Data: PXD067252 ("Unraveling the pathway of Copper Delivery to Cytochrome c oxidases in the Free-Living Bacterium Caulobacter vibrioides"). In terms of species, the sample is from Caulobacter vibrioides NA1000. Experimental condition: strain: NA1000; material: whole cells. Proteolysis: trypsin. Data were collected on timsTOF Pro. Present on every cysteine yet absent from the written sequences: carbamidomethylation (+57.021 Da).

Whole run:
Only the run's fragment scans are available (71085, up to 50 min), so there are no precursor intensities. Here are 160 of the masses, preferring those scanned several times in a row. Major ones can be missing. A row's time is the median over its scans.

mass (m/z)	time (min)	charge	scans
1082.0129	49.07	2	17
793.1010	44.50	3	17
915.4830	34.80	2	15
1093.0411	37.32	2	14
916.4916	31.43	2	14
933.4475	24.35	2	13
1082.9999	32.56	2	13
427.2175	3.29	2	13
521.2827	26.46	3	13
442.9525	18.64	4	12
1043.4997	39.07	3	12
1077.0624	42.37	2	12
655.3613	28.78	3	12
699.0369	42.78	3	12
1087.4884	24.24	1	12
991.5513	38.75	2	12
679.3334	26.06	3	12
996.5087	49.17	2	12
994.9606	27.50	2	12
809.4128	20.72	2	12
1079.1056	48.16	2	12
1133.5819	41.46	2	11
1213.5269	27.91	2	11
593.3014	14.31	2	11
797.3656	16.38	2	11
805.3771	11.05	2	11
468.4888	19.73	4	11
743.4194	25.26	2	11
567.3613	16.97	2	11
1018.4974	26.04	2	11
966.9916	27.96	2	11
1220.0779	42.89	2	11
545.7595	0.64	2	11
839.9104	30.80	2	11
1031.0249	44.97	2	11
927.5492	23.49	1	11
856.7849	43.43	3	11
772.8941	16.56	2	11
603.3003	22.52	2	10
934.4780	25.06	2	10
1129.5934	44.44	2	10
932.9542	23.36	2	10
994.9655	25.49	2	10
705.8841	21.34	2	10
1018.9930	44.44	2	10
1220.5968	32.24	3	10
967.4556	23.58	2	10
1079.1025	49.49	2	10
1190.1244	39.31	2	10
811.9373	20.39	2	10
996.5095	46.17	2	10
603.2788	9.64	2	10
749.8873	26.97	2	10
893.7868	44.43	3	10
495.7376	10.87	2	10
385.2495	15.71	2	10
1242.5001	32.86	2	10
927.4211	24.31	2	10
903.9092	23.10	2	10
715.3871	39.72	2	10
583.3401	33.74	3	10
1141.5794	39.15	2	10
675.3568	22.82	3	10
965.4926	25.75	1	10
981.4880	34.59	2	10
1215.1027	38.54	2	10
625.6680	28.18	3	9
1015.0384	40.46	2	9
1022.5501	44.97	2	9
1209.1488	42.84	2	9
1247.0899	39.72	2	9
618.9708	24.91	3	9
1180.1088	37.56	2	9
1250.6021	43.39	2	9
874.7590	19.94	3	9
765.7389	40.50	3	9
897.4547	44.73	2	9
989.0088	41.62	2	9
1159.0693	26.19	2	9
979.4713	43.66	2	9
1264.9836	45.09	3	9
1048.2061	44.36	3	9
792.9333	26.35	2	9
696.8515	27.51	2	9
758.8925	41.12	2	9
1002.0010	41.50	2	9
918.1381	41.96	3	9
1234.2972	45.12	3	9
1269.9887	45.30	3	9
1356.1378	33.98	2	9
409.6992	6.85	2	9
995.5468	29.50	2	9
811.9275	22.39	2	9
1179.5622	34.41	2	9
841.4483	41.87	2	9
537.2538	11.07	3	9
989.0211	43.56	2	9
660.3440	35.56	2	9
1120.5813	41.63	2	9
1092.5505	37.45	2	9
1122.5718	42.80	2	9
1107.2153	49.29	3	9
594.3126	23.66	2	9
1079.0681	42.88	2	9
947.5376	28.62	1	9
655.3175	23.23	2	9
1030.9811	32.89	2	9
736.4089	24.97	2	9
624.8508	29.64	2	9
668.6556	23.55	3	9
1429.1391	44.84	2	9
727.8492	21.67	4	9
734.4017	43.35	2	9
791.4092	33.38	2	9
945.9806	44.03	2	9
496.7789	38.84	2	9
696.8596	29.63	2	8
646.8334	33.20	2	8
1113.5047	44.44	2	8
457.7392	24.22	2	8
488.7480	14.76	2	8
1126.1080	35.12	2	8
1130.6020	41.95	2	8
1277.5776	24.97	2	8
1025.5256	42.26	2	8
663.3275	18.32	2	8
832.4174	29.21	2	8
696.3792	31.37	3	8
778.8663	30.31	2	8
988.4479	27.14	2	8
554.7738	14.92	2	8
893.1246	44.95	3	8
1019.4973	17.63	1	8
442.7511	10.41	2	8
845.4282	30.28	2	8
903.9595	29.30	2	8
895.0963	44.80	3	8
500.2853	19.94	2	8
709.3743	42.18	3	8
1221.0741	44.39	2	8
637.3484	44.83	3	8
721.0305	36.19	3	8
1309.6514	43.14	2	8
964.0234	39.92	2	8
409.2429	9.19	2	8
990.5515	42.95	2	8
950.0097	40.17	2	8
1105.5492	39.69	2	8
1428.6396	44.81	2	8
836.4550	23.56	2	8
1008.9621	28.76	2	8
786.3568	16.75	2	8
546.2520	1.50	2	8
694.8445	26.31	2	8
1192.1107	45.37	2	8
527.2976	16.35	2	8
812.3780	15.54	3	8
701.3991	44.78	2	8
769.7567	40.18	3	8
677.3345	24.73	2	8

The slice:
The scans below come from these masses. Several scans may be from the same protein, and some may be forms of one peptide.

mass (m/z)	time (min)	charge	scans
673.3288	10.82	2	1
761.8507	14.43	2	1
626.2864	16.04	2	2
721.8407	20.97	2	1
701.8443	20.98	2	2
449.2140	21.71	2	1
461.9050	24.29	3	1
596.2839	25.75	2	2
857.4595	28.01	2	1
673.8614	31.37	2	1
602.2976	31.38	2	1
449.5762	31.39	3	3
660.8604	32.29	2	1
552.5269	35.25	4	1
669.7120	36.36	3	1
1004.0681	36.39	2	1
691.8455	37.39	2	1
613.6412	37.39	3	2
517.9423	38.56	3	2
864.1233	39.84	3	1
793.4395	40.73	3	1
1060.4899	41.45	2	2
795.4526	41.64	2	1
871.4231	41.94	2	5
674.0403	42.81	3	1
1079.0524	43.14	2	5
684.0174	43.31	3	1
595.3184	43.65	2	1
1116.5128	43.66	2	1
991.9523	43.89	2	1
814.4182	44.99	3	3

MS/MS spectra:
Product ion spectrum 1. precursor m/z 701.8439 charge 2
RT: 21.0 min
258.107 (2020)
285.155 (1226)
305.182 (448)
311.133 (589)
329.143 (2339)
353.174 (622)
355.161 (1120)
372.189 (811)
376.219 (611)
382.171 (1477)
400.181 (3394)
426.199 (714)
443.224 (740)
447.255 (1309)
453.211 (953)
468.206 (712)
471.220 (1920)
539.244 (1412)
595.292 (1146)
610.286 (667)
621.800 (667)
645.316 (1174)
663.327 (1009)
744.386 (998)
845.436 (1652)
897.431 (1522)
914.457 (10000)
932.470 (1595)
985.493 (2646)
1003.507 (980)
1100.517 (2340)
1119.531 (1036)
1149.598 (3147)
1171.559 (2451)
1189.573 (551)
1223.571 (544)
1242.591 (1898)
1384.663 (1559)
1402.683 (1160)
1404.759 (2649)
Matched peaks: 305.182 -> y3+, 376.219 -> y4+, 447.255 -> y5+, 645.316 -> y7+, 744.386 -> y8+, 845.436 -> y9+, 932.470 -> y10+, 1003.507 -> y11+, 1189.573 -> y13+, 595.292 -> y13++, 285.155 -> b4+, 400.181 -> b5+, 471.220 -> b6+, 914.457 -> y10-H2O+, 985.493 -> y11-H2O+, 1100.517 -> y12-H2O+, 1171.559 -> y13-H2O+, 1242.591 -> y14-H2O+, 621.800 -> y14-H2O++, 382.171 -> b5-H2O+, 453.211 -> b6-H2O+, 372.189 -> a5+, 443.224 -> a6+, 1402.683 -> prec+, 258.107 -> internal AAD, 329.143 -> internal AAAD
Top candidate: AAAADASTVT[Dehydrated]DAASAK
How sure: uncertain, 45%
Other contenders: AAAADASTVTD[Dehydrated]AASAK [outside chance, 20%]; AAAADAST[Dehydrated]VTDAASAK [outside chance, 20%]

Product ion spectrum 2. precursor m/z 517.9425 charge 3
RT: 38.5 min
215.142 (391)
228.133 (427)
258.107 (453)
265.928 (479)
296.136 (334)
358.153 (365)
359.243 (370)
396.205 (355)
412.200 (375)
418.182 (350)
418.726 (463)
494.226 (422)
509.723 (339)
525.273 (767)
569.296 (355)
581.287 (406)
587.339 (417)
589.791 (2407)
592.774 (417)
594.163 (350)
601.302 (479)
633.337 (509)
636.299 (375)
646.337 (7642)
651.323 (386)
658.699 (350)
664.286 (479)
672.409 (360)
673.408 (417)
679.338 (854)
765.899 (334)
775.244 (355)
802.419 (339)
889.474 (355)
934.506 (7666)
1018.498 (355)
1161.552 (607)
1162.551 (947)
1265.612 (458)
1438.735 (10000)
Matched peaks: 679.338 -> y5+, 934.506 -> y7+, 525.273 -> y8++, 589.791 -> y9++, 646.337 -> y10++, 1438.735 -> y11+, 1161.552 -> y9-NH3+, 581.287 -> y9-NH3++
Top candidate: IFIEDVREEFVR
How sure: secure, 99%

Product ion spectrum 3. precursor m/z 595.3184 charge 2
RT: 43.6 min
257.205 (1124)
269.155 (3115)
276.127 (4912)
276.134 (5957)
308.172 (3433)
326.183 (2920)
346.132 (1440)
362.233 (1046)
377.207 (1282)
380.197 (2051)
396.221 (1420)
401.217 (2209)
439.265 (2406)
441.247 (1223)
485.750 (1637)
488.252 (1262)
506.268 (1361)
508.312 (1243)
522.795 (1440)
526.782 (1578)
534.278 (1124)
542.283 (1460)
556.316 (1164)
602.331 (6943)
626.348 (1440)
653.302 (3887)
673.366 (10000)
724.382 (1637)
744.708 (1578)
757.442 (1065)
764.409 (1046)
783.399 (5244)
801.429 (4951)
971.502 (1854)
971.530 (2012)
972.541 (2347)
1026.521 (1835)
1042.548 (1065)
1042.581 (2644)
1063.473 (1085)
Matched peaks: 326.183 -> y3+, 439.265 -> y4+, 602.331 -> y5+, 673.366 -> y6+, 801.429 -> y7+, 401.217 -> y7++, 971.530 -> y9+, 1042.581 -> y10+, 276.134 -> b3+, 308.172 -> y3-H2O+, 972.541 -> y9+ M+1
Top candidate: FAGLQAYLGHL
How sure: secure, 99%

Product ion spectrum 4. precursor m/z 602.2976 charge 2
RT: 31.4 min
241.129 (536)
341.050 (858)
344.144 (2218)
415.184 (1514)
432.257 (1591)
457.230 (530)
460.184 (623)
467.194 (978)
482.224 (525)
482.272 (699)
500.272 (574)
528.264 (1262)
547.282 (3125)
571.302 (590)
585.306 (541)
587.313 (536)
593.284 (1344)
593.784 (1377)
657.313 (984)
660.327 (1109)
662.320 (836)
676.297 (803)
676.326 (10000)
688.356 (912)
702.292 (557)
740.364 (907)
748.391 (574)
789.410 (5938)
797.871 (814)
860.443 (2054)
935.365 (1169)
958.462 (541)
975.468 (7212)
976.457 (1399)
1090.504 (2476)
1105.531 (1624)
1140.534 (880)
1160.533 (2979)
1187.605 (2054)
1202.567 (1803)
Matched peaks: 432.257 -> y4+, 547.282 -> y5+, 676.326 -> y6+, 789.410 -> y7+, 860.443 -> y8+, 975.468 -> y9+, 1090.504 -> y10+, 344.144 -> b3+, 415.184 -> b4+, 528.264 -> b5+, 657.313 -> b6+, 958.462 -> y9-NH3+, 500.272 -> a5+, 593.284 -> prec-H2O++, 593.784 -> prec-NH3++
Top candidate: IDDALEDSLGR
How sure: secure, 99%

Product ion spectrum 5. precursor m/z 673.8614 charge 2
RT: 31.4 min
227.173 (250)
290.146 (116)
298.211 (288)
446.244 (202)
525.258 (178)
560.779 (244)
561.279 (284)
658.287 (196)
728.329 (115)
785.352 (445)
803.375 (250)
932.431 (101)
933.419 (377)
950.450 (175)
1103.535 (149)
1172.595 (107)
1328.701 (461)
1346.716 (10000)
Matched peaks: 290.146 -> y2+, 446.244 -> y3+, 561.279 -> y4+, 803.375 -> y8+, 950.450 -> y9+, 525.258 -> y10++, 560.779 -> y11++, 227.173 -> b2+, 298.211 -> b3+, 1172.595 -> b12+, 658.287 -> y6-NH3+, 728.329 -> y7-H2O+, 785.352 -> y8-H2O+, 932.431 -> y9-H2O+, 933.419 -> y9-NH3+, 1103.535 -> y11-NH3+, 1346.716 -> prec+
Top candidate: LIAVFGAGGDRDR
How sure: secure, 99%

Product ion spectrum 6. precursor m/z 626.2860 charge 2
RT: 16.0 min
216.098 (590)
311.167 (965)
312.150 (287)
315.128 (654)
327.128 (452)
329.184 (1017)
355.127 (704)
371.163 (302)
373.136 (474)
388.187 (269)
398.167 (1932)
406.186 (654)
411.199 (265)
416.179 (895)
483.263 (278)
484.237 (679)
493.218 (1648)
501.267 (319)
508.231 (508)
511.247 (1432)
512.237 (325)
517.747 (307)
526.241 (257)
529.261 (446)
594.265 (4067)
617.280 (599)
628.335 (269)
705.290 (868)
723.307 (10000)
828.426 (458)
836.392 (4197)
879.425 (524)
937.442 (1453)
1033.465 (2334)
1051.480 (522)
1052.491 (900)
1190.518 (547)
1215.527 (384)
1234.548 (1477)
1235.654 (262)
Matched peaks: 406.186 -> y3+, 493.218 -> y4+, 594.265 -> y5+, 723.307 -> y6+, 836.392 -> y7+, 937.442 -> y8+, 1051.480 -> y9+, 526.241 -> y9++, 315.128 -> b3+, 416.179 -> b4+, 529.261 -> b5+, 705.290 -> y6-H2O+, 1033.465 -> y9-H2O+, 398.167 -> b4-H2O+, 511.247 -> b5-H2O+, 512.237 -> b5-NH3+, 501.267 -> a5+, 617.280 -> prec-H2O++, 216.098 -> internal NT, 329.184 -> internal NTI
Top candidate: AENTIETSCAR
How sure: secure, 99%

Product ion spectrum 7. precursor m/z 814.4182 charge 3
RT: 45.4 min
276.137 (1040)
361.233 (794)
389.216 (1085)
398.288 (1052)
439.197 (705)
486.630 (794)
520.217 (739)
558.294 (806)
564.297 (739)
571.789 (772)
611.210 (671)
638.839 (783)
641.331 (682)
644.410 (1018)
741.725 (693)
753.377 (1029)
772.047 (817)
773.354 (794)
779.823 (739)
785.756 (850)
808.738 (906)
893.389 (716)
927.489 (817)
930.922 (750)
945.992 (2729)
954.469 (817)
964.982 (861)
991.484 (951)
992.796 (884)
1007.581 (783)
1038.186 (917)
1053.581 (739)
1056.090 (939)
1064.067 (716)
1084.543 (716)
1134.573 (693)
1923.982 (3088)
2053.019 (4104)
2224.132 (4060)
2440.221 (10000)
Matched peaks: 644.410 -> y5+, 571.789 -> y9++, 2053.019 -> y17+, 276.137 -> b3+, 389.216 -> b4+, 398.288 -> y3-H2O+, 954.469 -> y16-NH3++, 641.331 -> b12-H2O++, 808.738 -> prec-NH3+++
Top candidate: FAGLQAYLGHLQHMDDLDLRK
How sure: uncertain, 45%
Other contenders: FAGLQAYLGHLQHM[Oxidation]DDIALRR [outside chance, 15%]

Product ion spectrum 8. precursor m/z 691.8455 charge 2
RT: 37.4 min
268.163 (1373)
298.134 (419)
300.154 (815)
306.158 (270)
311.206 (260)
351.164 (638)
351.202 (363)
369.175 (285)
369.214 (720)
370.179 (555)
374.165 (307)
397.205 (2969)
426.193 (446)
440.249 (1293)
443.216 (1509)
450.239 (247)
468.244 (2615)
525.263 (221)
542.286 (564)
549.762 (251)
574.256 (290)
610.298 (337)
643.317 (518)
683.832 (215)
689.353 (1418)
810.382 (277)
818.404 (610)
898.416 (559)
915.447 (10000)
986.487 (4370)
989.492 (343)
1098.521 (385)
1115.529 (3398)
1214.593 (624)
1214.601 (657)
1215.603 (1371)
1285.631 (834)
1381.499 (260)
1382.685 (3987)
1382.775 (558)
Matched peaks: 306.158 -> y2+, 443.216 -> y3+, 542.286 -> y4+, 689.353 -> y5+, 818.404 -> y6+, 915.447 -> y7+, 986.487 -> y8+, 1115.529 -> y9+, 1214.601 -> y10+, 1285.631 -> y11+, 643.317 -> y11++, 268.163 -> b3+, 397.205 -> b4+, 468.244 -> b5+, 426.193 -> y3-NH3+, 525.263 -> y4-NH3+, 898.416 -> y7-NH3+, 450.239 -> b5-H2O+, 369.214 -> a4+, 440.249 -> a5+, 1382.685 -> prec+, 300.154 -> internal AVE, 610.298 -> internal PEFVH
Top candidate: PAVEAPEFVHMR
How sure: secure, 99%

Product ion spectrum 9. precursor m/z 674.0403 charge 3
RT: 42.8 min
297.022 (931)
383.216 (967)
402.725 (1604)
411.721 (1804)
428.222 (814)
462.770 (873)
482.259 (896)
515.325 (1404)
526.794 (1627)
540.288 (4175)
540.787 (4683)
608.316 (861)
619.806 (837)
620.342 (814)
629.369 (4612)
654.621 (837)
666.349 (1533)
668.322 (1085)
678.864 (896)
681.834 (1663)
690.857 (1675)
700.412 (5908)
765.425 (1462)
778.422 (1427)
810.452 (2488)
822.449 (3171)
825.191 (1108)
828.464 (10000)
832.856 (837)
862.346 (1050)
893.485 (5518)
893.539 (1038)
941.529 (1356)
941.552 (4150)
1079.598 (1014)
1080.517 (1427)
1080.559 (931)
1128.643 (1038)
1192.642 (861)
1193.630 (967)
Matched peaks: 515.325 -> y4+, 629.369 -> y5+, 700.412 -> y6+, 828.464 -> y7+, 941.552 -> y8+, 666.349 -> b6+, 765.425 -> b7+, 383.216 -> b7++, 822.449 -> b8+, 411.721 -> b8++, 893.485 -> b9+, 540.288 -> b10++, 1192.642 -> b11+, 462.770 -> y8-NH3++, 402.725 -> b8-H2O++, 540.787 -> b10++ M+1
Top candidate: RPSVPEVGAWLQANNLLR
How sure: secure, 99%

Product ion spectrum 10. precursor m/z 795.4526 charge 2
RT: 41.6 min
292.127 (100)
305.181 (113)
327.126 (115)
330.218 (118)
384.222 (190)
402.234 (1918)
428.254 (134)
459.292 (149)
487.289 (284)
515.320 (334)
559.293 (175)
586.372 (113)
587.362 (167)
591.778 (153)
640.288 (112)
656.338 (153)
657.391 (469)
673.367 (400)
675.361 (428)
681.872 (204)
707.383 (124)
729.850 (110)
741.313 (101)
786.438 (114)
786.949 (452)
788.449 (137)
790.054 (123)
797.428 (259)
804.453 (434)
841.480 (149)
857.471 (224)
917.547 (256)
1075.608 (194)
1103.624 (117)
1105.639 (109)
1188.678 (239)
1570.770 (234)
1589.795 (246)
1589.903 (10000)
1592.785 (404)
Matched peaks: 305.181 -> y3+, 402.234 -> y4+, 515.320 -> y5+, 657.391 -> y7+, 804.453 -> y8+, 917.547 -> y9+, 1103.624 -> y10+, 681.872 -> y13++, 487.289 -> b5+, 673.367 -> b6+, 786.438 -> b7+, 1075.608 -> b10+, 1188.678 -> b11+, 384.222 -> y4-H2O+, 656.338 -> b6-NH3+, 459.292 -> a5+, 786.949 -> prec-NH3++, 1589.903 -> prec+
Top candidate: KVTTGWLFAALPGTK
How sure: secure, 99%

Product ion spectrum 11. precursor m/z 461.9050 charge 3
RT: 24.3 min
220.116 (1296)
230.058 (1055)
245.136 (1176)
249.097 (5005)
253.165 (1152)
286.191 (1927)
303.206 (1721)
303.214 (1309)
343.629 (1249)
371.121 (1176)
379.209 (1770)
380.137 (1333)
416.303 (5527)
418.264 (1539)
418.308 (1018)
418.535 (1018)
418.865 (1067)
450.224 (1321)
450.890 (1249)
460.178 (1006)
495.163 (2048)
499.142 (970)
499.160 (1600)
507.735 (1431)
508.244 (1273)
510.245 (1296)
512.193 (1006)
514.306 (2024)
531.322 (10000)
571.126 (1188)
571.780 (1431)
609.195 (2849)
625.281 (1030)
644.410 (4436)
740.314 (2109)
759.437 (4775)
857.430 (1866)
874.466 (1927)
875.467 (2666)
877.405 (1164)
Matched peaks: 303.214 -> y2+, 416.303 -> y3+, 531.322 -> y4+, 644.410 -> y5+, 759.437 -> y6+, 874.466 -> y7+, 571.780 -> y9++, 379.209 -> b3+, 510.245 -> b4+, 625.281 -> b5+, 740.314 -> b6+, 286.191 -> y2-NH3+, 514.306 -> y4-NH3+, 857.430 -> y7-NH3+, 499.160 -> internal HMDD, 512.193 -> internal QHMD
Top candidate: LQHMDDLDLRK
How sure: secure, 99%

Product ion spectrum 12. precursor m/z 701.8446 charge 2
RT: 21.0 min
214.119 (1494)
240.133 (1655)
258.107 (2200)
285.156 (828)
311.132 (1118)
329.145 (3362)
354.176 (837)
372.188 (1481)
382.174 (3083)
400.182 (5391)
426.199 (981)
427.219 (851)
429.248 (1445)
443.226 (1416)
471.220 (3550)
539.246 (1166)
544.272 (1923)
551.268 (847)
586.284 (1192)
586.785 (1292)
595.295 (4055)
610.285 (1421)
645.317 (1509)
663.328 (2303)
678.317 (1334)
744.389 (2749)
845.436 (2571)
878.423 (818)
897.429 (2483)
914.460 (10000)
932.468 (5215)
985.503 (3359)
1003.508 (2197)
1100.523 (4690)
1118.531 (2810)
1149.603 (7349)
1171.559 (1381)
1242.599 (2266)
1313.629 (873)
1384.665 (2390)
Matched peaks: 429.248 -> y5+, 544.272 -> y6+, 645.317 -> y7+, 744.389 -> y8+, 845.436 -> y9+, 932.468 -> y10+, 1003.508 -> y11+, 1118.531 -> y12+, 214.119 -> b3+, 285.156 -> b4+, 400.182 -> b5+, 471.220 -> b6+, 914.460 -> y10-H2O+, 985.503 -> y11-H2O+, 1100.523 -> y12-H2O+, 1171.559 -> y13-H2O+, 586.284 -> y13-H2O++, 1242.599 -> y14-H2O+, 1313.629 -> y15-H2O+, 382.174 -> b5-H2O+, 372.188 -> a5+, 443.226 -> a6+, 258.107 -> internal AAD, 329.145 -> internal AAAD, 586.785 -> y13-H2O++ M+1
Top candidate: AAAADASTVTDAAS[Dehydrated]AK
How sure: outside chance, 35%

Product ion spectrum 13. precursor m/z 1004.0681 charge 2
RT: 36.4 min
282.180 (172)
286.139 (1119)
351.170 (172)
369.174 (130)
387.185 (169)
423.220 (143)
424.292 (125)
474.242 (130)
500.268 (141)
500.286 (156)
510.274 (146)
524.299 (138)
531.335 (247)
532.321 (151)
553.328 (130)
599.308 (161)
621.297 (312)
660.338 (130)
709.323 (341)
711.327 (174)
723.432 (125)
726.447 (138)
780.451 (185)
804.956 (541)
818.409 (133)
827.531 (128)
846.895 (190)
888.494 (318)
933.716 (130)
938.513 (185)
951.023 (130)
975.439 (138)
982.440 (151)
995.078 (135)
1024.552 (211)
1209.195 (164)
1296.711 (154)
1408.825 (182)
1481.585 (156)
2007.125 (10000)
Matched peaks: 531.335 -> y4+, 1024.552 -> y8+, 804.956 -> y14++, 500.268 -> b5+, 938.513 -> y17-H2O++, 995.078 -> prec-H2O++, 2007.125 -> prec+
Top candidate: IEGVTVILASHQLDEVKR
How sure: uncertain, 60%

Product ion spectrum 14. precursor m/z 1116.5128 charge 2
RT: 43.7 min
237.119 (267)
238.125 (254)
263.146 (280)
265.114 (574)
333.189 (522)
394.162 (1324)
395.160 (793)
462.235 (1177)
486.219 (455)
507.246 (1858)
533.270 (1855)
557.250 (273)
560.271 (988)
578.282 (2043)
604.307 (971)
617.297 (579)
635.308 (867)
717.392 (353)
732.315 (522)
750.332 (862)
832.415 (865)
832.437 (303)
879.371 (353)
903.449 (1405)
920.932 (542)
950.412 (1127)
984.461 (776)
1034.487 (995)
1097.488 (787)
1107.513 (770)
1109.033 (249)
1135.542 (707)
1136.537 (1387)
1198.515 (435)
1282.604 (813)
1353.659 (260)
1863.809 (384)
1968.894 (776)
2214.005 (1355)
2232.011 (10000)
Matched peaks: 333.189 -> y3+, 462.235 -> y4+, 533.270 -> y5+, 604.307 -> y6+, 717.392 -> y7+, 832.415 -> y8+, 903.449 -> y9+, 1034.487 -> y10+, 1135.542 -> y11+, 1282.604 -> y12+, 1353.659 -> y13+, 984.461 -> y19++, 265.114 -> b2+, 394.162 -> b3+, 507.246 -> b4+, 578.282 -> b5+, 635.308 -> b6+, 750.332 -> b7+, 879.371 -> b8+, 950.412 -> b9+, 1097.488 -> b10+, 1198.515 -> b11+, 560.271 -> b5-H2O+, 617.297 -> b6-H2O+, 732.315 -> b7-H2O+, 237.119 -> a2+, 1107.513 -> prec-H2O++, 2232.011 -> prec+
Top candidate: TYELAGDEAFTMADLAAEASR
How sure: secure, 99%

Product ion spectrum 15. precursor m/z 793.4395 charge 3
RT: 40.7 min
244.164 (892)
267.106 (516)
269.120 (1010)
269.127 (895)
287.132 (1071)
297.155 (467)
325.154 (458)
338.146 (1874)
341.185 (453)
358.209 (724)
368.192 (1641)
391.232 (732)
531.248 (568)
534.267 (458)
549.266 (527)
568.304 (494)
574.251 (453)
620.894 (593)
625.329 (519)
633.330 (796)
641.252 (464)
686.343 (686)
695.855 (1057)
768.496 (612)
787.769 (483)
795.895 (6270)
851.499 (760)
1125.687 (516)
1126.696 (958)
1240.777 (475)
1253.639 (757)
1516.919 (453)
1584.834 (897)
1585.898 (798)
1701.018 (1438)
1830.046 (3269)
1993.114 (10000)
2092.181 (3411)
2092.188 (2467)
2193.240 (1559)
Matched peaks: 1126.696 -> y11+, 1701.018 -> y16+, 1830.046 -> y17+, 1993.114 -> y18+, 2092.181 -> y19+, 2193.240 -> y20+, 287.132 -> b3+, 549.266 -> b5+, 269.127 -> b3-H2O+, 368.192 -> b4-H2O+, 787.769 -> prec-NH3+++
Top candidate: ANTVYEGQYLLGTSIARPLIAK
How sure: probable, 90%

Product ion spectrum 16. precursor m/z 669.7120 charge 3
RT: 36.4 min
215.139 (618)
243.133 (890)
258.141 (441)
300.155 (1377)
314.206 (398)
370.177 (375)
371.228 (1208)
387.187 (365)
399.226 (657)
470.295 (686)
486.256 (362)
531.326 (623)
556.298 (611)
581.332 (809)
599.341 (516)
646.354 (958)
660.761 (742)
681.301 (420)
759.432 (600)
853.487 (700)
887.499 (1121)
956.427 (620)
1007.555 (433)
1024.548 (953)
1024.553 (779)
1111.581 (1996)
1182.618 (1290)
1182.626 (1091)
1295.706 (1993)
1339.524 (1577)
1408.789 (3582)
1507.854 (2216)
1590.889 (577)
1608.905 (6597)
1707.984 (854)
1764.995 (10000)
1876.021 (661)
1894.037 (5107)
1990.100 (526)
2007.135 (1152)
Matched peaks: 531.326 -> y4+, 646.354 -> y5+, 759.432 -> y6+, 887.499 -> y7+, 1024.553 -> y8+, 1111.581 -> y9+, 556.298 -> y9++, 1182.626 -> y10+, 1295.706 -> y11+, 1408.789 -> y12+, 1507.854 -> y13+, 1608.905 -> y14+, 1707.984 -> y15+, 1764.995 -> y16+, 1894.037 -> y17+, 243.133 -> b2+, 300.155 -> b3+, 399.226 -> b4+, 599.341 -> b6+, 1590.889 -> y14-H2O+, 1876.021 -> y17-H2O+, 581.332 -> b6-H2O+, 215.139 -> a2+, 371.228 -> a4+, 2007.135 -> prec+, 314.206 -> internal TVI, 387.187 -> internal EGVT
Top candidate: IEGVTVILASHQLDEVKR
How sure: secure, 99%

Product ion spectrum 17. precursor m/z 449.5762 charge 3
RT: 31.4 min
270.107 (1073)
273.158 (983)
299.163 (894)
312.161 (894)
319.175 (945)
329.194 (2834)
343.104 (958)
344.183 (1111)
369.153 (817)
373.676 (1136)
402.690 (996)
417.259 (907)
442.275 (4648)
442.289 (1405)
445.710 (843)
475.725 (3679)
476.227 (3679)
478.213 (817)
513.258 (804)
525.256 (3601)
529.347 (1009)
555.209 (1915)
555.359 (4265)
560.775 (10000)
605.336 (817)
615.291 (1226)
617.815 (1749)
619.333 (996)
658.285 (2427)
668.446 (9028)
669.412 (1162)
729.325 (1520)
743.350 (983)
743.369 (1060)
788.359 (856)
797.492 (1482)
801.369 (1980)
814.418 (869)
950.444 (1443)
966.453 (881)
Same neutral mass as scan 5, in a different charge state and at about the same time. Recurring here: that scan's y9+, y10++ and y11++.
Matched peaks: 373.676 -> y7++, 950.444 -> y9+, 475.725 -> y9++, 525.256 -> y10++, 560.775 -> y11++, 658.285 -> y6-NH3+, 729.325 -> y7-NH3+, 476.227 -> y9++ M+1
Top candidate: LIAVFGAGGDRDR
How sure: probable, 90%

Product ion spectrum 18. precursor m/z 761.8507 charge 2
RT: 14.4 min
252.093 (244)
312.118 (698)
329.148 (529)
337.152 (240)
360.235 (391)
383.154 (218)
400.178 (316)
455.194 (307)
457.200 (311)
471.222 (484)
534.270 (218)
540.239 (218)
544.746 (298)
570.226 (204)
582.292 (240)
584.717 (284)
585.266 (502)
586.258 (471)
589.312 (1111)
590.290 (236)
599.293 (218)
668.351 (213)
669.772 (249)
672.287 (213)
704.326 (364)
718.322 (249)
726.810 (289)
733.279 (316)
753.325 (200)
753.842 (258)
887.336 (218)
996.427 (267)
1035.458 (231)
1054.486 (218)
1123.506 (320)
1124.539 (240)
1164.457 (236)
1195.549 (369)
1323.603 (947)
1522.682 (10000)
Matched peaks: 360.235 -> y3+, 589.312 -> y5+, 704.326 -> y6+, 1123.506 -> y10+, 1323.603 -> y12+, 329.148 -> b3+, 400.178 -> b4+, 471.222 -> b5+, 585.266 -> b6+, 672.287 -> b7+, 1035.458 -> y9-NH3+, 312.118 -> b3-NH3+, 383.154 -> b4-NH3+, 753.325 -> prec-NH3++, 1522.682 -> prec+
Top candidate: AQEAANSFDNDGRK
How sure: secure, 99%

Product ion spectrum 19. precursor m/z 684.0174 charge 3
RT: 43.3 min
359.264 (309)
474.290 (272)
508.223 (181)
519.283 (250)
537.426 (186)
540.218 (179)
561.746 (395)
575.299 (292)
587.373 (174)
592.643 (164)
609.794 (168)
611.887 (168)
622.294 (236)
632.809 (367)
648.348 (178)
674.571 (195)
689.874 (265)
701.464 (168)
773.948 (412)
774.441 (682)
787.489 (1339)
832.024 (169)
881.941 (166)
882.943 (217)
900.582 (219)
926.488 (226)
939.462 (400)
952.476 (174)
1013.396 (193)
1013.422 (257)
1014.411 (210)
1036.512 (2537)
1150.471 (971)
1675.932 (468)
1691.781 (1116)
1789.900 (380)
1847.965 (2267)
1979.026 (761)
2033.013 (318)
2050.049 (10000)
Matched peaks: 359.264 -> y3+, 474.290 -> y4+, 587.373 -> y5+, 787.489 -> y7+, 900.582 -> y8+, 773.948 -> y14++, 1675.932 -> y15+, 1847.965 -> y17+, 1979.026 -> y18+, 1013.422 -> b10+, 1150.471 -> b11+, 1691.781 -> b16+, 952.476 -> b18++, 2050.049 -> prec+
Top candidate: AMGDEHGMIAHLSLIDVLK
How sure: secure, 99%

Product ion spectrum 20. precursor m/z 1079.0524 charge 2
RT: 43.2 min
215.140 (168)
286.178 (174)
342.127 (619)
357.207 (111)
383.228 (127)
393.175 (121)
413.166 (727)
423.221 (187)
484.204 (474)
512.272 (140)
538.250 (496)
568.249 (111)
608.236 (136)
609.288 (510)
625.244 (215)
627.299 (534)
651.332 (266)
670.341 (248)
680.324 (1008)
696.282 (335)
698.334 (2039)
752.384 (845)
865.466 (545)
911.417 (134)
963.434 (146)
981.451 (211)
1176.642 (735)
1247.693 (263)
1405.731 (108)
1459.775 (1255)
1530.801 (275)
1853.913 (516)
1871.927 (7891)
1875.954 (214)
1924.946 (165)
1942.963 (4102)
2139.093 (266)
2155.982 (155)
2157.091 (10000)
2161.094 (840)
Matched peaks: 423.221 -> y3+, 538.250 -> y4+, 651.332 -> y5+, 752.384 -> y6+, 865.466 -> y7+, 1176.642 -> y10+, 1247.693 -> y11+, 1459.775 -> y13+, 1530.801 -> y14+, 1871.927 -> y17+, 1942.963 -> y18+, 215.140 -> b2+, 286.178 -> b3+, 383.228 -> b4+, 512.272 -> b5+, 627.299 -> b6+, 698.334 -> b7+, 981.451 -> b10+, 1405.731 -> b14+, 1853.913 -> y17-H2O+, 1924.946 -> y18-H2O+, 609.288 -> b6-H2O+, 680.324 -> b7-H2O+, 963.434 -> b10-H2O+, 670.341 -> a7+, 2157.091 -> prec+, 342.127 -> internal PED, 413.166 -> internal APED, 625.244 -> internal PEDAPD
Top candidate: TIAPEDAPDAPTIITIDFEK
How sure: secure, 99%

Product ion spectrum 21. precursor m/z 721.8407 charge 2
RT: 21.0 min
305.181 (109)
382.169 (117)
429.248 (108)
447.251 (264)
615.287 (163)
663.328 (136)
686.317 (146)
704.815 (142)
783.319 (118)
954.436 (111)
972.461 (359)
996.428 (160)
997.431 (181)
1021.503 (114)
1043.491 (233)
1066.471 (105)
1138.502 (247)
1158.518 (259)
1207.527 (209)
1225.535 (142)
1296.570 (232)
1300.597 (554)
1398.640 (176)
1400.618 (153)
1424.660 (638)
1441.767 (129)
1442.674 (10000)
Matched peaks: 305.181 -> y3+, 447.251 -> y5+, 972.461 -> y10+, 1043.491 -> y11+, 1158.518 -> y12+, 615.287 -> y13++, 1300.597 -> y14+, 686.317 -> y15++, 996.428 -> b11+, 1138.502 -> b13+, 1225.535 -> b14+, 1296.570 -> b15+, 429.248 -> y5-H2O+, 954.436 -> y10-H2O+, 382.169 -> b5-H2O+, 1207.527 -> b14-H2O+, 1442.674 -> prec+, 997.431 -> b11+ M+1
Top candidate: AAAADASTVTDAASAK with a sodium ion in place of a proton (+21.982 Da) (unlocalised)
How sure: probable, 90%

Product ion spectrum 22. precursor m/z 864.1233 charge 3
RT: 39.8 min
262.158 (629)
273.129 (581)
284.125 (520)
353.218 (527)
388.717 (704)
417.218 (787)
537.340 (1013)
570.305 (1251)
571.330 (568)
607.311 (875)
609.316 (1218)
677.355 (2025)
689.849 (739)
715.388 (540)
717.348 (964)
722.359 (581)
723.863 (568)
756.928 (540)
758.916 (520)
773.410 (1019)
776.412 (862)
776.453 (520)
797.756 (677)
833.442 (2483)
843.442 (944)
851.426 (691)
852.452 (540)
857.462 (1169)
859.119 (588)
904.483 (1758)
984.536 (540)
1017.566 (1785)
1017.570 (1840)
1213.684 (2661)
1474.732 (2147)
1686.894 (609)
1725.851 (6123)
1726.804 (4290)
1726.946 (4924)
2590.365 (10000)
Matched peaks: 677.355 -> y6+, 776.412 -> y7+, 388.717 -> y7++, 833.442 -> y8+, 904.483 -> y9+, 1017.570 -> y10+, 1213.684 -> y12+, 715.388 -> y14++, 1474.732 -> b13+, 1686.894 -> b15+, 2590.365 -> prec+, 537.340 -> internal PVIAGV
Top candidate: LSDLFNRPFATDPVIAGVTADSRK
How sure: probable, 90%

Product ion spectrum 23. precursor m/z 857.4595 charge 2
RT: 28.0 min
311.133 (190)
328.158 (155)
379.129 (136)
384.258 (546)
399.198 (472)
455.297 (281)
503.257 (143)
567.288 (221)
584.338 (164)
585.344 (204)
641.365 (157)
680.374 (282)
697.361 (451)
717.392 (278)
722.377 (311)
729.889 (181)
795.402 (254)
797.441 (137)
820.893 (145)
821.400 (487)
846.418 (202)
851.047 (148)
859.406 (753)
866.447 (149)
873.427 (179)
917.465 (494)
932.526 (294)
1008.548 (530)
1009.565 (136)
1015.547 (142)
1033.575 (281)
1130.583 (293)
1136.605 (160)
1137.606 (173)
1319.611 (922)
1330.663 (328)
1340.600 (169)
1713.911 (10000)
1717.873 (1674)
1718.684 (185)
Matched peaks: 503.257 -> y5+, 717.392 -> y7+, 846.418 -> y8+, 917.465 -> y9+, 1130.583 -> y12+, 1330.663 -> y14+, 384.258 -> b4+, 455.297 -> b5+, 584.338 -> b6+, 641.365 -> b7+, 797.441 -> b9+, 680.374 -> b8-H2O+, 1713.911 -> prec+
Top candidate: GKVVAEGGVAELTAGEAR
How sure: probable, 90%

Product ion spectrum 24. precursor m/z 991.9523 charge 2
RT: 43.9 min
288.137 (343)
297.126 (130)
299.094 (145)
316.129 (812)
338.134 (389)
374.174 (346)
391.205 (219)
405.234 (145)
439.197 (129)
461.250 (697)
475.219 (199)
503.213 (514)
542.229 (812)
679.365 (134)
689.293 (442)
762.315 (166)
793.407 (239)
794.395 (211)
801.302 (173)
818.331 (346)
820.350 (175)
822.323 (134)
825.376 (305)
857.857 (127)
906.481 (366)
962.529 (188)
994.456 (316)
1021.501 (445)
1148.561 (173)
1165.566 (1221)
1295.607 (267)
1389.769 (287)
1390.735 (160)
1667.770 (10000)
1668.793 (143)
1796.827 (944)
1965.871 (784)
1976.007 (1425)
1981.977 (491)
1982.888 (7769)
Matched peaks: 461.250 -> y4+, 679.365 -> y6+, 793.407 -> y7+, 906.481 -> y8+, 1021.501 -> y9+, 1165.566 -> y11+, 1667.770 -> y15+, 1796.827 -> y16+, 316.129 -> b2+, 542.229 -> b4+, 689.293 -> b5+, 818.331 -> b6+, 825.376 -> y15-H2O++, 288.137 -> a2+, 1982.888 -> prec+, 503.213 -> internal EPEF
Top candidate: WEPEFEGSDLNFAGWAK
How sure: secure, 99%

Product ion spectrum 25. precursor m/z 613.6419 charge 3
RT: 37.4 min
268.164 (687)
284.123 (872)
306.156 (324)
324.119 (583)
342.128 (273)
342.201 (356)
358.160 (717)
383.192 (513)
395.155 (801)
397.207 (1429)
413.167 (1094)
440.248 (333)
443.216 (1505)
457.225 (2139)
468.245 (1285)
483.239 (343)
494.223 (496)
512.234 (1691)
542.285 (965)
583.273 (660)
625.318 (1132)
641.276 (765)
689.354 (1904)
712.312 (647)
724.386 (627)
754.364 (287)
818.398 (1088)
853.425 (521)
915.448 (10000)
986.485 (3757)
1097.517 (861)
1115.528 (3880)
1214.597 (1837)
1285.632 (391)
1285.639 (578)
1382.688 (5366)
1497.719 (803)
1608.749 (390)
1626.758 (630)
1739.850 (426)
Compared with scan 8, this peptide measures about 456.23 Da heavier. The peaks in common include scan 8's y4+, y5+, y6+, y7+, y8+, y9+, y10+ and y11+. Shifted by that mass: that scan's b3+ to 724.386 (b7+ here), b4+ to 853.425 (b8+ here).
Matched peaks: 306.156 -> y2+, 443.216 -> y3+, 542.285 -> y4+, 689.354 -> y5+, 818.398 -> y6+, 915.448 -> y7+, 986.485 -> y8+, 1115.528 -> y9+, 1214.597 -> y10+, 1285.632 -> y11+, 1382.688 -> y12+, 1497.719 -> y13+, 1626.758 -> y14+, 1739.850 -> y15+, 342.201 -> b3+, 457.225 -> b4+, 625.318 -> b6+, 724.386 -> b7+, 853.425 -> b8+, 1097.517 -> y9-H2O+, 1608.749 -> y14-H2O+, 268.164 -> internal PAV, 284.123 -> internal DPA, 324.119 -> internal EDP-H2O, 342.128 -> internal EDP, 358.160 -> internal LED, 383.192 -> internal DPAV, 397.207 -> internal PAVE, 413.167 -> internal EDPA, 468.245 -> internal PAVEA
Top candidate: VLEDPAVEAPEFVHMR
How sure: secure, 99%

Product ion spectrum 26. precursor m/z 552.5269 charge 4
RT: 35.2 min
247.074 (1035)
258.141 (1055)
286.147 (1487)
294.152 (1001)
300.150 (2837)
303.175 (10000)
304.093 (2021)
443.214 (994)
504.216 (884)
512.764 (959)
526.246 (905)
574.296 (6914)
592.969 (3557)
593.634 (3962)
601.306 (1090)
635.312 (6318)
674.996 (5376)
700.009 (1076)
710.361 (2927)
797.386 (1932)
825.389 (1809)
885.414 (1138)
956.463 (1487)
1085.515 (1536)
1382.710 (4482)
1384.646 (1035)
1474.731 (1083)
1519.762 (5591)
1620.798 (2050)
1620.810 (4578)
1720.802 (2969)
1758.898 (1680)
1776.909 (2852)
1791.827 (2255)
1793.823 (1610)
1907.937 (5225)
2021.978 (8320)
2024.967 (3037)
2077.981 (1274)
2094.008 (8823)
Matched peaks: 303.175 -> y2+, 574.296 -> y5+, 885.414 -> y8+, 443.214 -> y8++, 956.463 -> y9+, 1085.515 -> y10+, 635.312 -> y12++, 1382.710 -> y13+, 1519.762 -> y14+, 1620.810 -> y15+, 1776.909 -> y17+, 592.969 -> y17+++, 1907.937 -> y18+, 674.996 -> y19+++, 2094.008 -> y20+, 300.150 -> b3+, 825.389 -> b8+, 286.147 -> y2-NH3+, 1758.898 -> y17-H2O+, 247.074 -> internal DM
Top candidate: LADMGVTHLALEASSHGVDQR
How sure: secure, 99%

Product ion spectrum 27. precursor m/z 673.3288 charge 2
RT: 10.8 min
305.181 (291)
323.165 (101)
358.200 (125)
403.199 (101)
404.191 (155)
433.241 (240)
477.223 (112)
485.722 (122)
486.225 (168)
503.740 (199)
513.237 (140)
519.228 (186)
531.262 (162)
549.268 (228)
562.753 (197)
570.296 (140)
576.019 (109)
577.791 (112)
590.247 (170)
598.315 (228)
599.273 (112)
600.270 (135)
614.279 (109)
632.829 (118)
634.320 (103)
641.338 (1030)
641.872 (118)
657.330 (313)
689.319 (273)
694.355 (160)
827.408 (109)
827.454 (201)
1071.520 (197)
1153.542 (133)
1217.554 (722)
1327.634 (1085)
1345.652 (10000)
Matched peaks: 305.181 -> y3+, 433.241 -> y5+, 570.296 -> y6+, 657.330 -> y7+, 1217.554 -> y13+, 404.191 -> b4+, 519.228 -> b5+, 689.319 -> b7+, 485.722 -> b10++, 600.270 -> b13++, 562.753 -> b12-H2O++, 1345.652 -> prec+
Top candidate: KM[Oxidation]GADAVSHGATGK
How sure: secure, 99%

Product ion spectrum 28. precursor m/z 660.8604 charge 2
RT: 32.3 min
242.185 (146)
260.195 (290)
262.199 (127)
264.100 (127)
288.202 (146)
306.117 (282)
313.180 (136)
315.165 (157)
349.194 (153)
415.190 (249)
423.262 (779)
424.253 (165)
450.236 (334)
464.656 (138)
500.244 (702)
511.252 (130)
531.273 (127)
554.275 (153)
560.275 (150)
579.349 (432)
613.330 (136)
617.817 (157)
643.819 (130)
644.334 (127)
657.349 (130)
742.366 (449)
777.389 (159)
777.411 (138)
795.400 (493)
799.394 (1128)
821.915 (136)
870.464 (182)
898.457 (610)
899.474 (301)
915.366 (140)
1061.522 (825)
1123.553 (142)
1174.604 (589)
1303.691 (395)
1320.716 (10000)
Matched peaks: 260.195 -> y2+, 423.262 -> y3+, 579.349 -> y5+, 500.244 -> b4+, 613.330 -> b5+, 742.366 -> b6+, 799.394 -> b7+, 898.457 -> b8+, 1061.522 -> b9+, 531.273 -> b9++, 1174.604 -> b10+, 242.185 -> y2-H2O+, 870.464 -> a8+, 1320.716 -> prec+
Top candidate: REVDLEGVYLK
How sure: secure, 99%

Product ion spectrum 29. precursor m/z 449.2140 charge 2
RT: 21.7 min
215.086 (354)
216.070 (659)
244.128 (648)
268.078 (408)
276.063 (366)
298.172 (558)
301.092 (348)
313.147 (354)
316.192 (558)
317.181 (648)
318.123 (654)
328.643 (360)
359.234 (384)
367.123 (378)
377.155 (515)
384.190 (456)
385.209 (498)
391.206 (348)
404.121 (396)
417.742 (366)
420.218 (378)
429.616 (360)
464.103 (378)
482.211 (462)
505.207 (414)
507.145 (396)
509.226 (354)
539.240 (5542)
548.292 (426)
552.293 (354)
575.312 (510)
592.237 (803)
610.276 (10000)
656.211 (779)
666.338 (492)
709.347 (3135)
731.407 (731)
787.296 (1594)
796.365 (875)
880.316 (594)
Matched peaks: 482.211 -> y3+, 539.240 -> y4+, 610.276 -> y5+, 709.347 -> y6+, 796.365 -> y7+, 318.123 -> y2-NH3+
Top candidate: TSVAGFCR
How sure: secure, 99%

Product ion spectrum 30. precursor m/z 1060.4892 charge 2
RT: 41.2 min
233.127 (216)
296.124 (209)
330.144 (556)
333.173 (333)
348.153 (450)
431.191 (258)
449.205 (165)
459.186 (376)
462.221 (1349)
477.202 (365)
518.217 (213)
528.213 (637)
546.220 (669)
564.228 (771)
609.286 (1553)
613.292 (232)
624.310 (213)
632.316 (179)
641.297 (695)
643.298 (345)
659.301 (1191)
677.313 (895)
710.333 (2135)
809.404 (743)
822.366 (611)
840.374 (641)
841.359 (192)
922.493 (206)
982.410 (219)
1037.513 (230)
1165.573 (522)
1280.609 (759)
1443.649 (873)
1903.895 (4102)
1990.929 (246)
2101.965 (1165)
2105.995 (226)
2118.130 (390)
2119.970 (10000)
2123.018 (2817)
Matched peaks: 333.173 -> y3+, 462.221 -> y4+, 609.286 -> y5+, 710.333 -> y6+, 809.404 -> y7+, 922.493 -> y8+, 1037.513 -> y9+, 1165.573 -> y10+, 1280.609 -> y11+, 1443.649 -> y12+, 1903.895 -> y16+, 1990.929 -> y17+, 477.202 -> b4+, 564.228 -> b5+, 677.313 -> b6+, 840.374 -> b7+, 296.124 -> b3-H2O+, 459.186 -> b4-H2O+, 546.220 -> b5-H2O+, 659.301 -> b6-H2O+, 822.366 -> b7-H2O+, 449.205 -> a4+, 2119.970 -> prec+, 330.144 -> internal SPY-H2O, 348.153 -> internal SPY
Top candidate: ESPYSLYDQDLVTFEEGK
How sure: secure, 99%

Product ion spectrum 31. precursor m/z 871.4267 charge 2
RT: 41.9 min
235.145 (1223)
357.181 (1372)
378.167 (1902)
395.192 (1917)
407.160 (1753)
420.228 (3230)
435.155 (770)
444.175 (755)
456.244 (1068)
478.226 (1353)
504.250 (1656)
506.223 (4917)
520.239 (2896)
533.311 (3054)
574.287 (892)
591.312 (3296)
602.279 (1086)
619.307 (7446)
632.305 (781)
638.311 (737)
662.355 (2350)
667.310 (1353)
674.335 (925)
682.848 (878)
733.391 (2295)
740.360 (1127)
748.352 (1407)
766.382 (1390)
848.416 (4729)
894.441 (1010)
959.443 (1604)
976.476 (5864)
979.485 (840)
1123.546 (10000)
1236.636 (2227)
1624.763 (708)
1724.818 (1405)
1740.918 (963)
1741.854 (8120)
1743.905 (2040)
Matched peaks: 420.228 -> y3+, 533.311 -> y4+, 662.355 -> y5+, 733.391 -> y6+, 848.416 -> y7+, 976.476 -> y8+, 1123.546 -> y9+, 1236.636 -> y10+, 682.848 -> y11++, 740.360 -> y12++, 378.167 -> b3+, 506.223 -> b4+, 619.307 -> b5+, 766.382 -> b6+, 894.441 -> b7+, 959.443 -> y8-NH3+, 674.335 -> y11-NH3++, 1624.763 -> y13-H2O+, 602.279 -> b5-NH3+, 235.145 -> a2+, 478.226 -> a4+, 591.312 -> a5+, 1741.854 -> prec+, 444.175 -> internal QDAE, 520.239 -> internal YDQL
Top candidate: VYDQLFQDAELCLK
How sure: secure, 99%

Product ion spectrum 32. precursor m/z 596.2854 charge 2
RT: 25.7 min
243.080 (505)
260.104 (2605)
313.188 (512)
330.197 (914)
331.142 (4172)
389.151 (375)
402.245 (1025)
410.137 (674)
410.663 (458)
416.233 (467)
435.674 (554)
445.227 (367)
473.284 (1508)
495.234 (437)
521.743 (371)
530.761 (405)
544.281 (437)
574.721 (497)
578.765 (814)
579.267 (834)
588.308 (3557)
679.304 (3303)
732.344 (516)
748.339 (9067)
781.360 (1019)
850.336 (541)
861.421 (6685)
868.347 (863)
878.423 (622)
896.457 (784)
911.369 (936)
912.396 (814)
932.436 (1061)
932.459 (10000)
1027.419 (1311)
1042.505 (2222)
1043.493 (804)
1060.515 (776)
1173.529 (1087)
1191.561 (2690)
Matched peaks: 402.245 -> y4+, 473.284 -> y5+, 588.308 -> y6+, 748.339 -> y7+, 861.421 -> y8+, 932.459 -> y9+, 1060.515 -> y10+, 530.761 -> y10++, 260.104 -> b2+, 331.142 -> b3+, 1042.505 -> y10-H2O+, 1043.493 -> y10-NH3+, 243.080 -> b2-NH3+, 1191.561 -> prec+, 313.188 -> internal QAL
Top candidate: MQALCDAAGVR
How sure: secure, 99%

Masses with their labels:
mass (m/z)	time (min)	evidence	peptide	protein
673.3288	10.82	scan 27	KM[Oxidation]GADAVSHGATGK	argG
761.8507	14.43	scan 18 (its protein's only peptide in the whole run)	AQEAANSFDNDGRK	Trans-feruloyl-CoA hydratase (A0A0H3C972) (rests on one peptide)
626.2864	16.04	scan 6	AENTIETSCAR	Gluconate kinase (A0A0H3C6T3)
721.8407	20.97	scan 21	AAAADASTVTDAASAK with a sodium ion in place of a proton (+21.982 Da); the site is not settled	Lipoprotein (A0A0H3IXN5)
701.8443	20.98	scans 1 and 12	AAAADASTVT[Dehydrated]DAASAK (site uncertain)	Lipoprotein (A0A0H3IXN5)
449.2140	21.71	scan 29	TSVAGFCR	murE
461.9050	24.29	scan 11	LQHMDDLDLRK	Alanine racemase (A0A0H3CCM6)
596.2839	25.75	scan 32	MQALCDAAGVR	Alanine racemase (A0A0H3CCM6)
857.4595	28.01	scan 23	GKVVAEGGVAELTAGEAR	ABC-type multidrug transport system, ATPase component (A0A0H3C936)
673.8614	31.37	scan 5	LIAVFGAGGDRDR	murE
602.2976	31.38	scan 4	IDDALEDSLGR	Gluconate kinase (A0A0H3C6T3)
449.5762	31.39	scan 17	LIAVFGAGGDRDR	murE
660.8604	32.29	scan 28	REVDLEGVYLK	ABC-type multidrug transport system, ATPase component (A0A0H3C936)
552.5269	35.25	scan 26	LADMGVTHLALEASSHGVDQR	murE
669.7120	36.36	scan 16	IEGVTVILASHQLDEVKR	ABC-type multidrug transport system, ATPase component (A0A0H3C936)
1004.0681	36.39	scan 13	IEGVTVILASHQLDEVKR (uncertain)	ABC-type multidrug transport system, ATPase component (A0A0H3C936), if the peptide is right
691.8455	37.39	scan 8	PAVEAPEFVHMR	argG
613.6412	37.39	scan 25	VLEDPAVEAPEFVHMR	argG
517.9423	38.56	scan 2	IFIEDVREEFVR	argG
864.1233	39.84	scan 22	LSDLFNRPFATDPVIAGVTADSRK	murE
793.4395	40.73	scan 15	ANTVYEGQYLLGTSIARPLIAK	argG
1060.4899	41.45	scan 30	ESPYSLYDQDLVTFEEGK	argG
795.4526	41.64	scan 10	KVTTGWLFAALPGTK	murE
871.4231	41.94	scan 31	VYDQLFQDAELCLK	Gluconate kinase (A0A0H3C6T3)
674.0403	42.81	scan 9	RPSVPEVGAWLQANNLLR	RNA 2',3'-cyclic phosphodiesterase (A0A0H3CE05)
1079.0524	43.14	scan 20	TIAPEDAPDAPTIITIDFEK	argG
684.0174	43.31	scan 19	AMGDEHGMIAHLSLIDVLK	Alanine racemase (A0A0H3CCM6)
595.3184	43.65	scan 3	FAGLQAYLGHL	Alanine racemase (A0A0H3CCM6)
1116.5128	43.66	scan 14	TYELAGDEAFTMADLAAEASR	Triphenylmethane reductase (TMR)-like protein (A0A0H3CDD8)
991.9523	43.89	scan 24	WEPEFEGSDLNFAGWAK	Old yellow enzyme (OYE)-family NADH:flavin oxidoreductase (A0A0H3C8H7)
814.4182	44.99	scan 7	FAGLQAYLGHLQHMDDLDLRK (only a guess)	Alanine racemase (A0A0H3CCM6), if the peptide is right

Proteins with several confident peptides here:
- Scans 2, 8, 15, 20, 25, 27 and 30: 7 peptides of Argininosuccinate synthase (argG, B8GXL9). These scans cover residues 64-75, 84-105, 113-126, 197-232 and 362-379 of its 408 residues.
- Scans 3, 11, 19 and 32: 4 peptides of Alanine racemase (CCNA_03204, A0A0H3CCM6). These scans cover residues 34-44, 171-191 and 312-330 of its 402 residues. Scan 7 may belong here too.
- Scans 4, 6 and 31: 3 peptides of Gluconate kinase (CCNA_00968, A0A0H3C6T3). These scans cover residues 21-31, 123-133 and 390-403 of its 499 residues.
- Scans 5, 10, 17, 22, 26 and 29: 5 peptides of UDP-N-acetylmuramoyl-L-alanyl-D-glutamate--2,6-diaminopimelate ligase (murE, Q9A595). These scans cover residues 5-42, 109-116, 166-186 and 373-385 of its 486 residues.
- Scans 16, 23 and 28: 3 peptides of ABC-type multidrug transport system, ATPase component (CCNA_01335, A0A0H3C936). These scans cover residues 178-195, 206-223 and 280-290 of its 305 residues. Scan 13 may belong here too.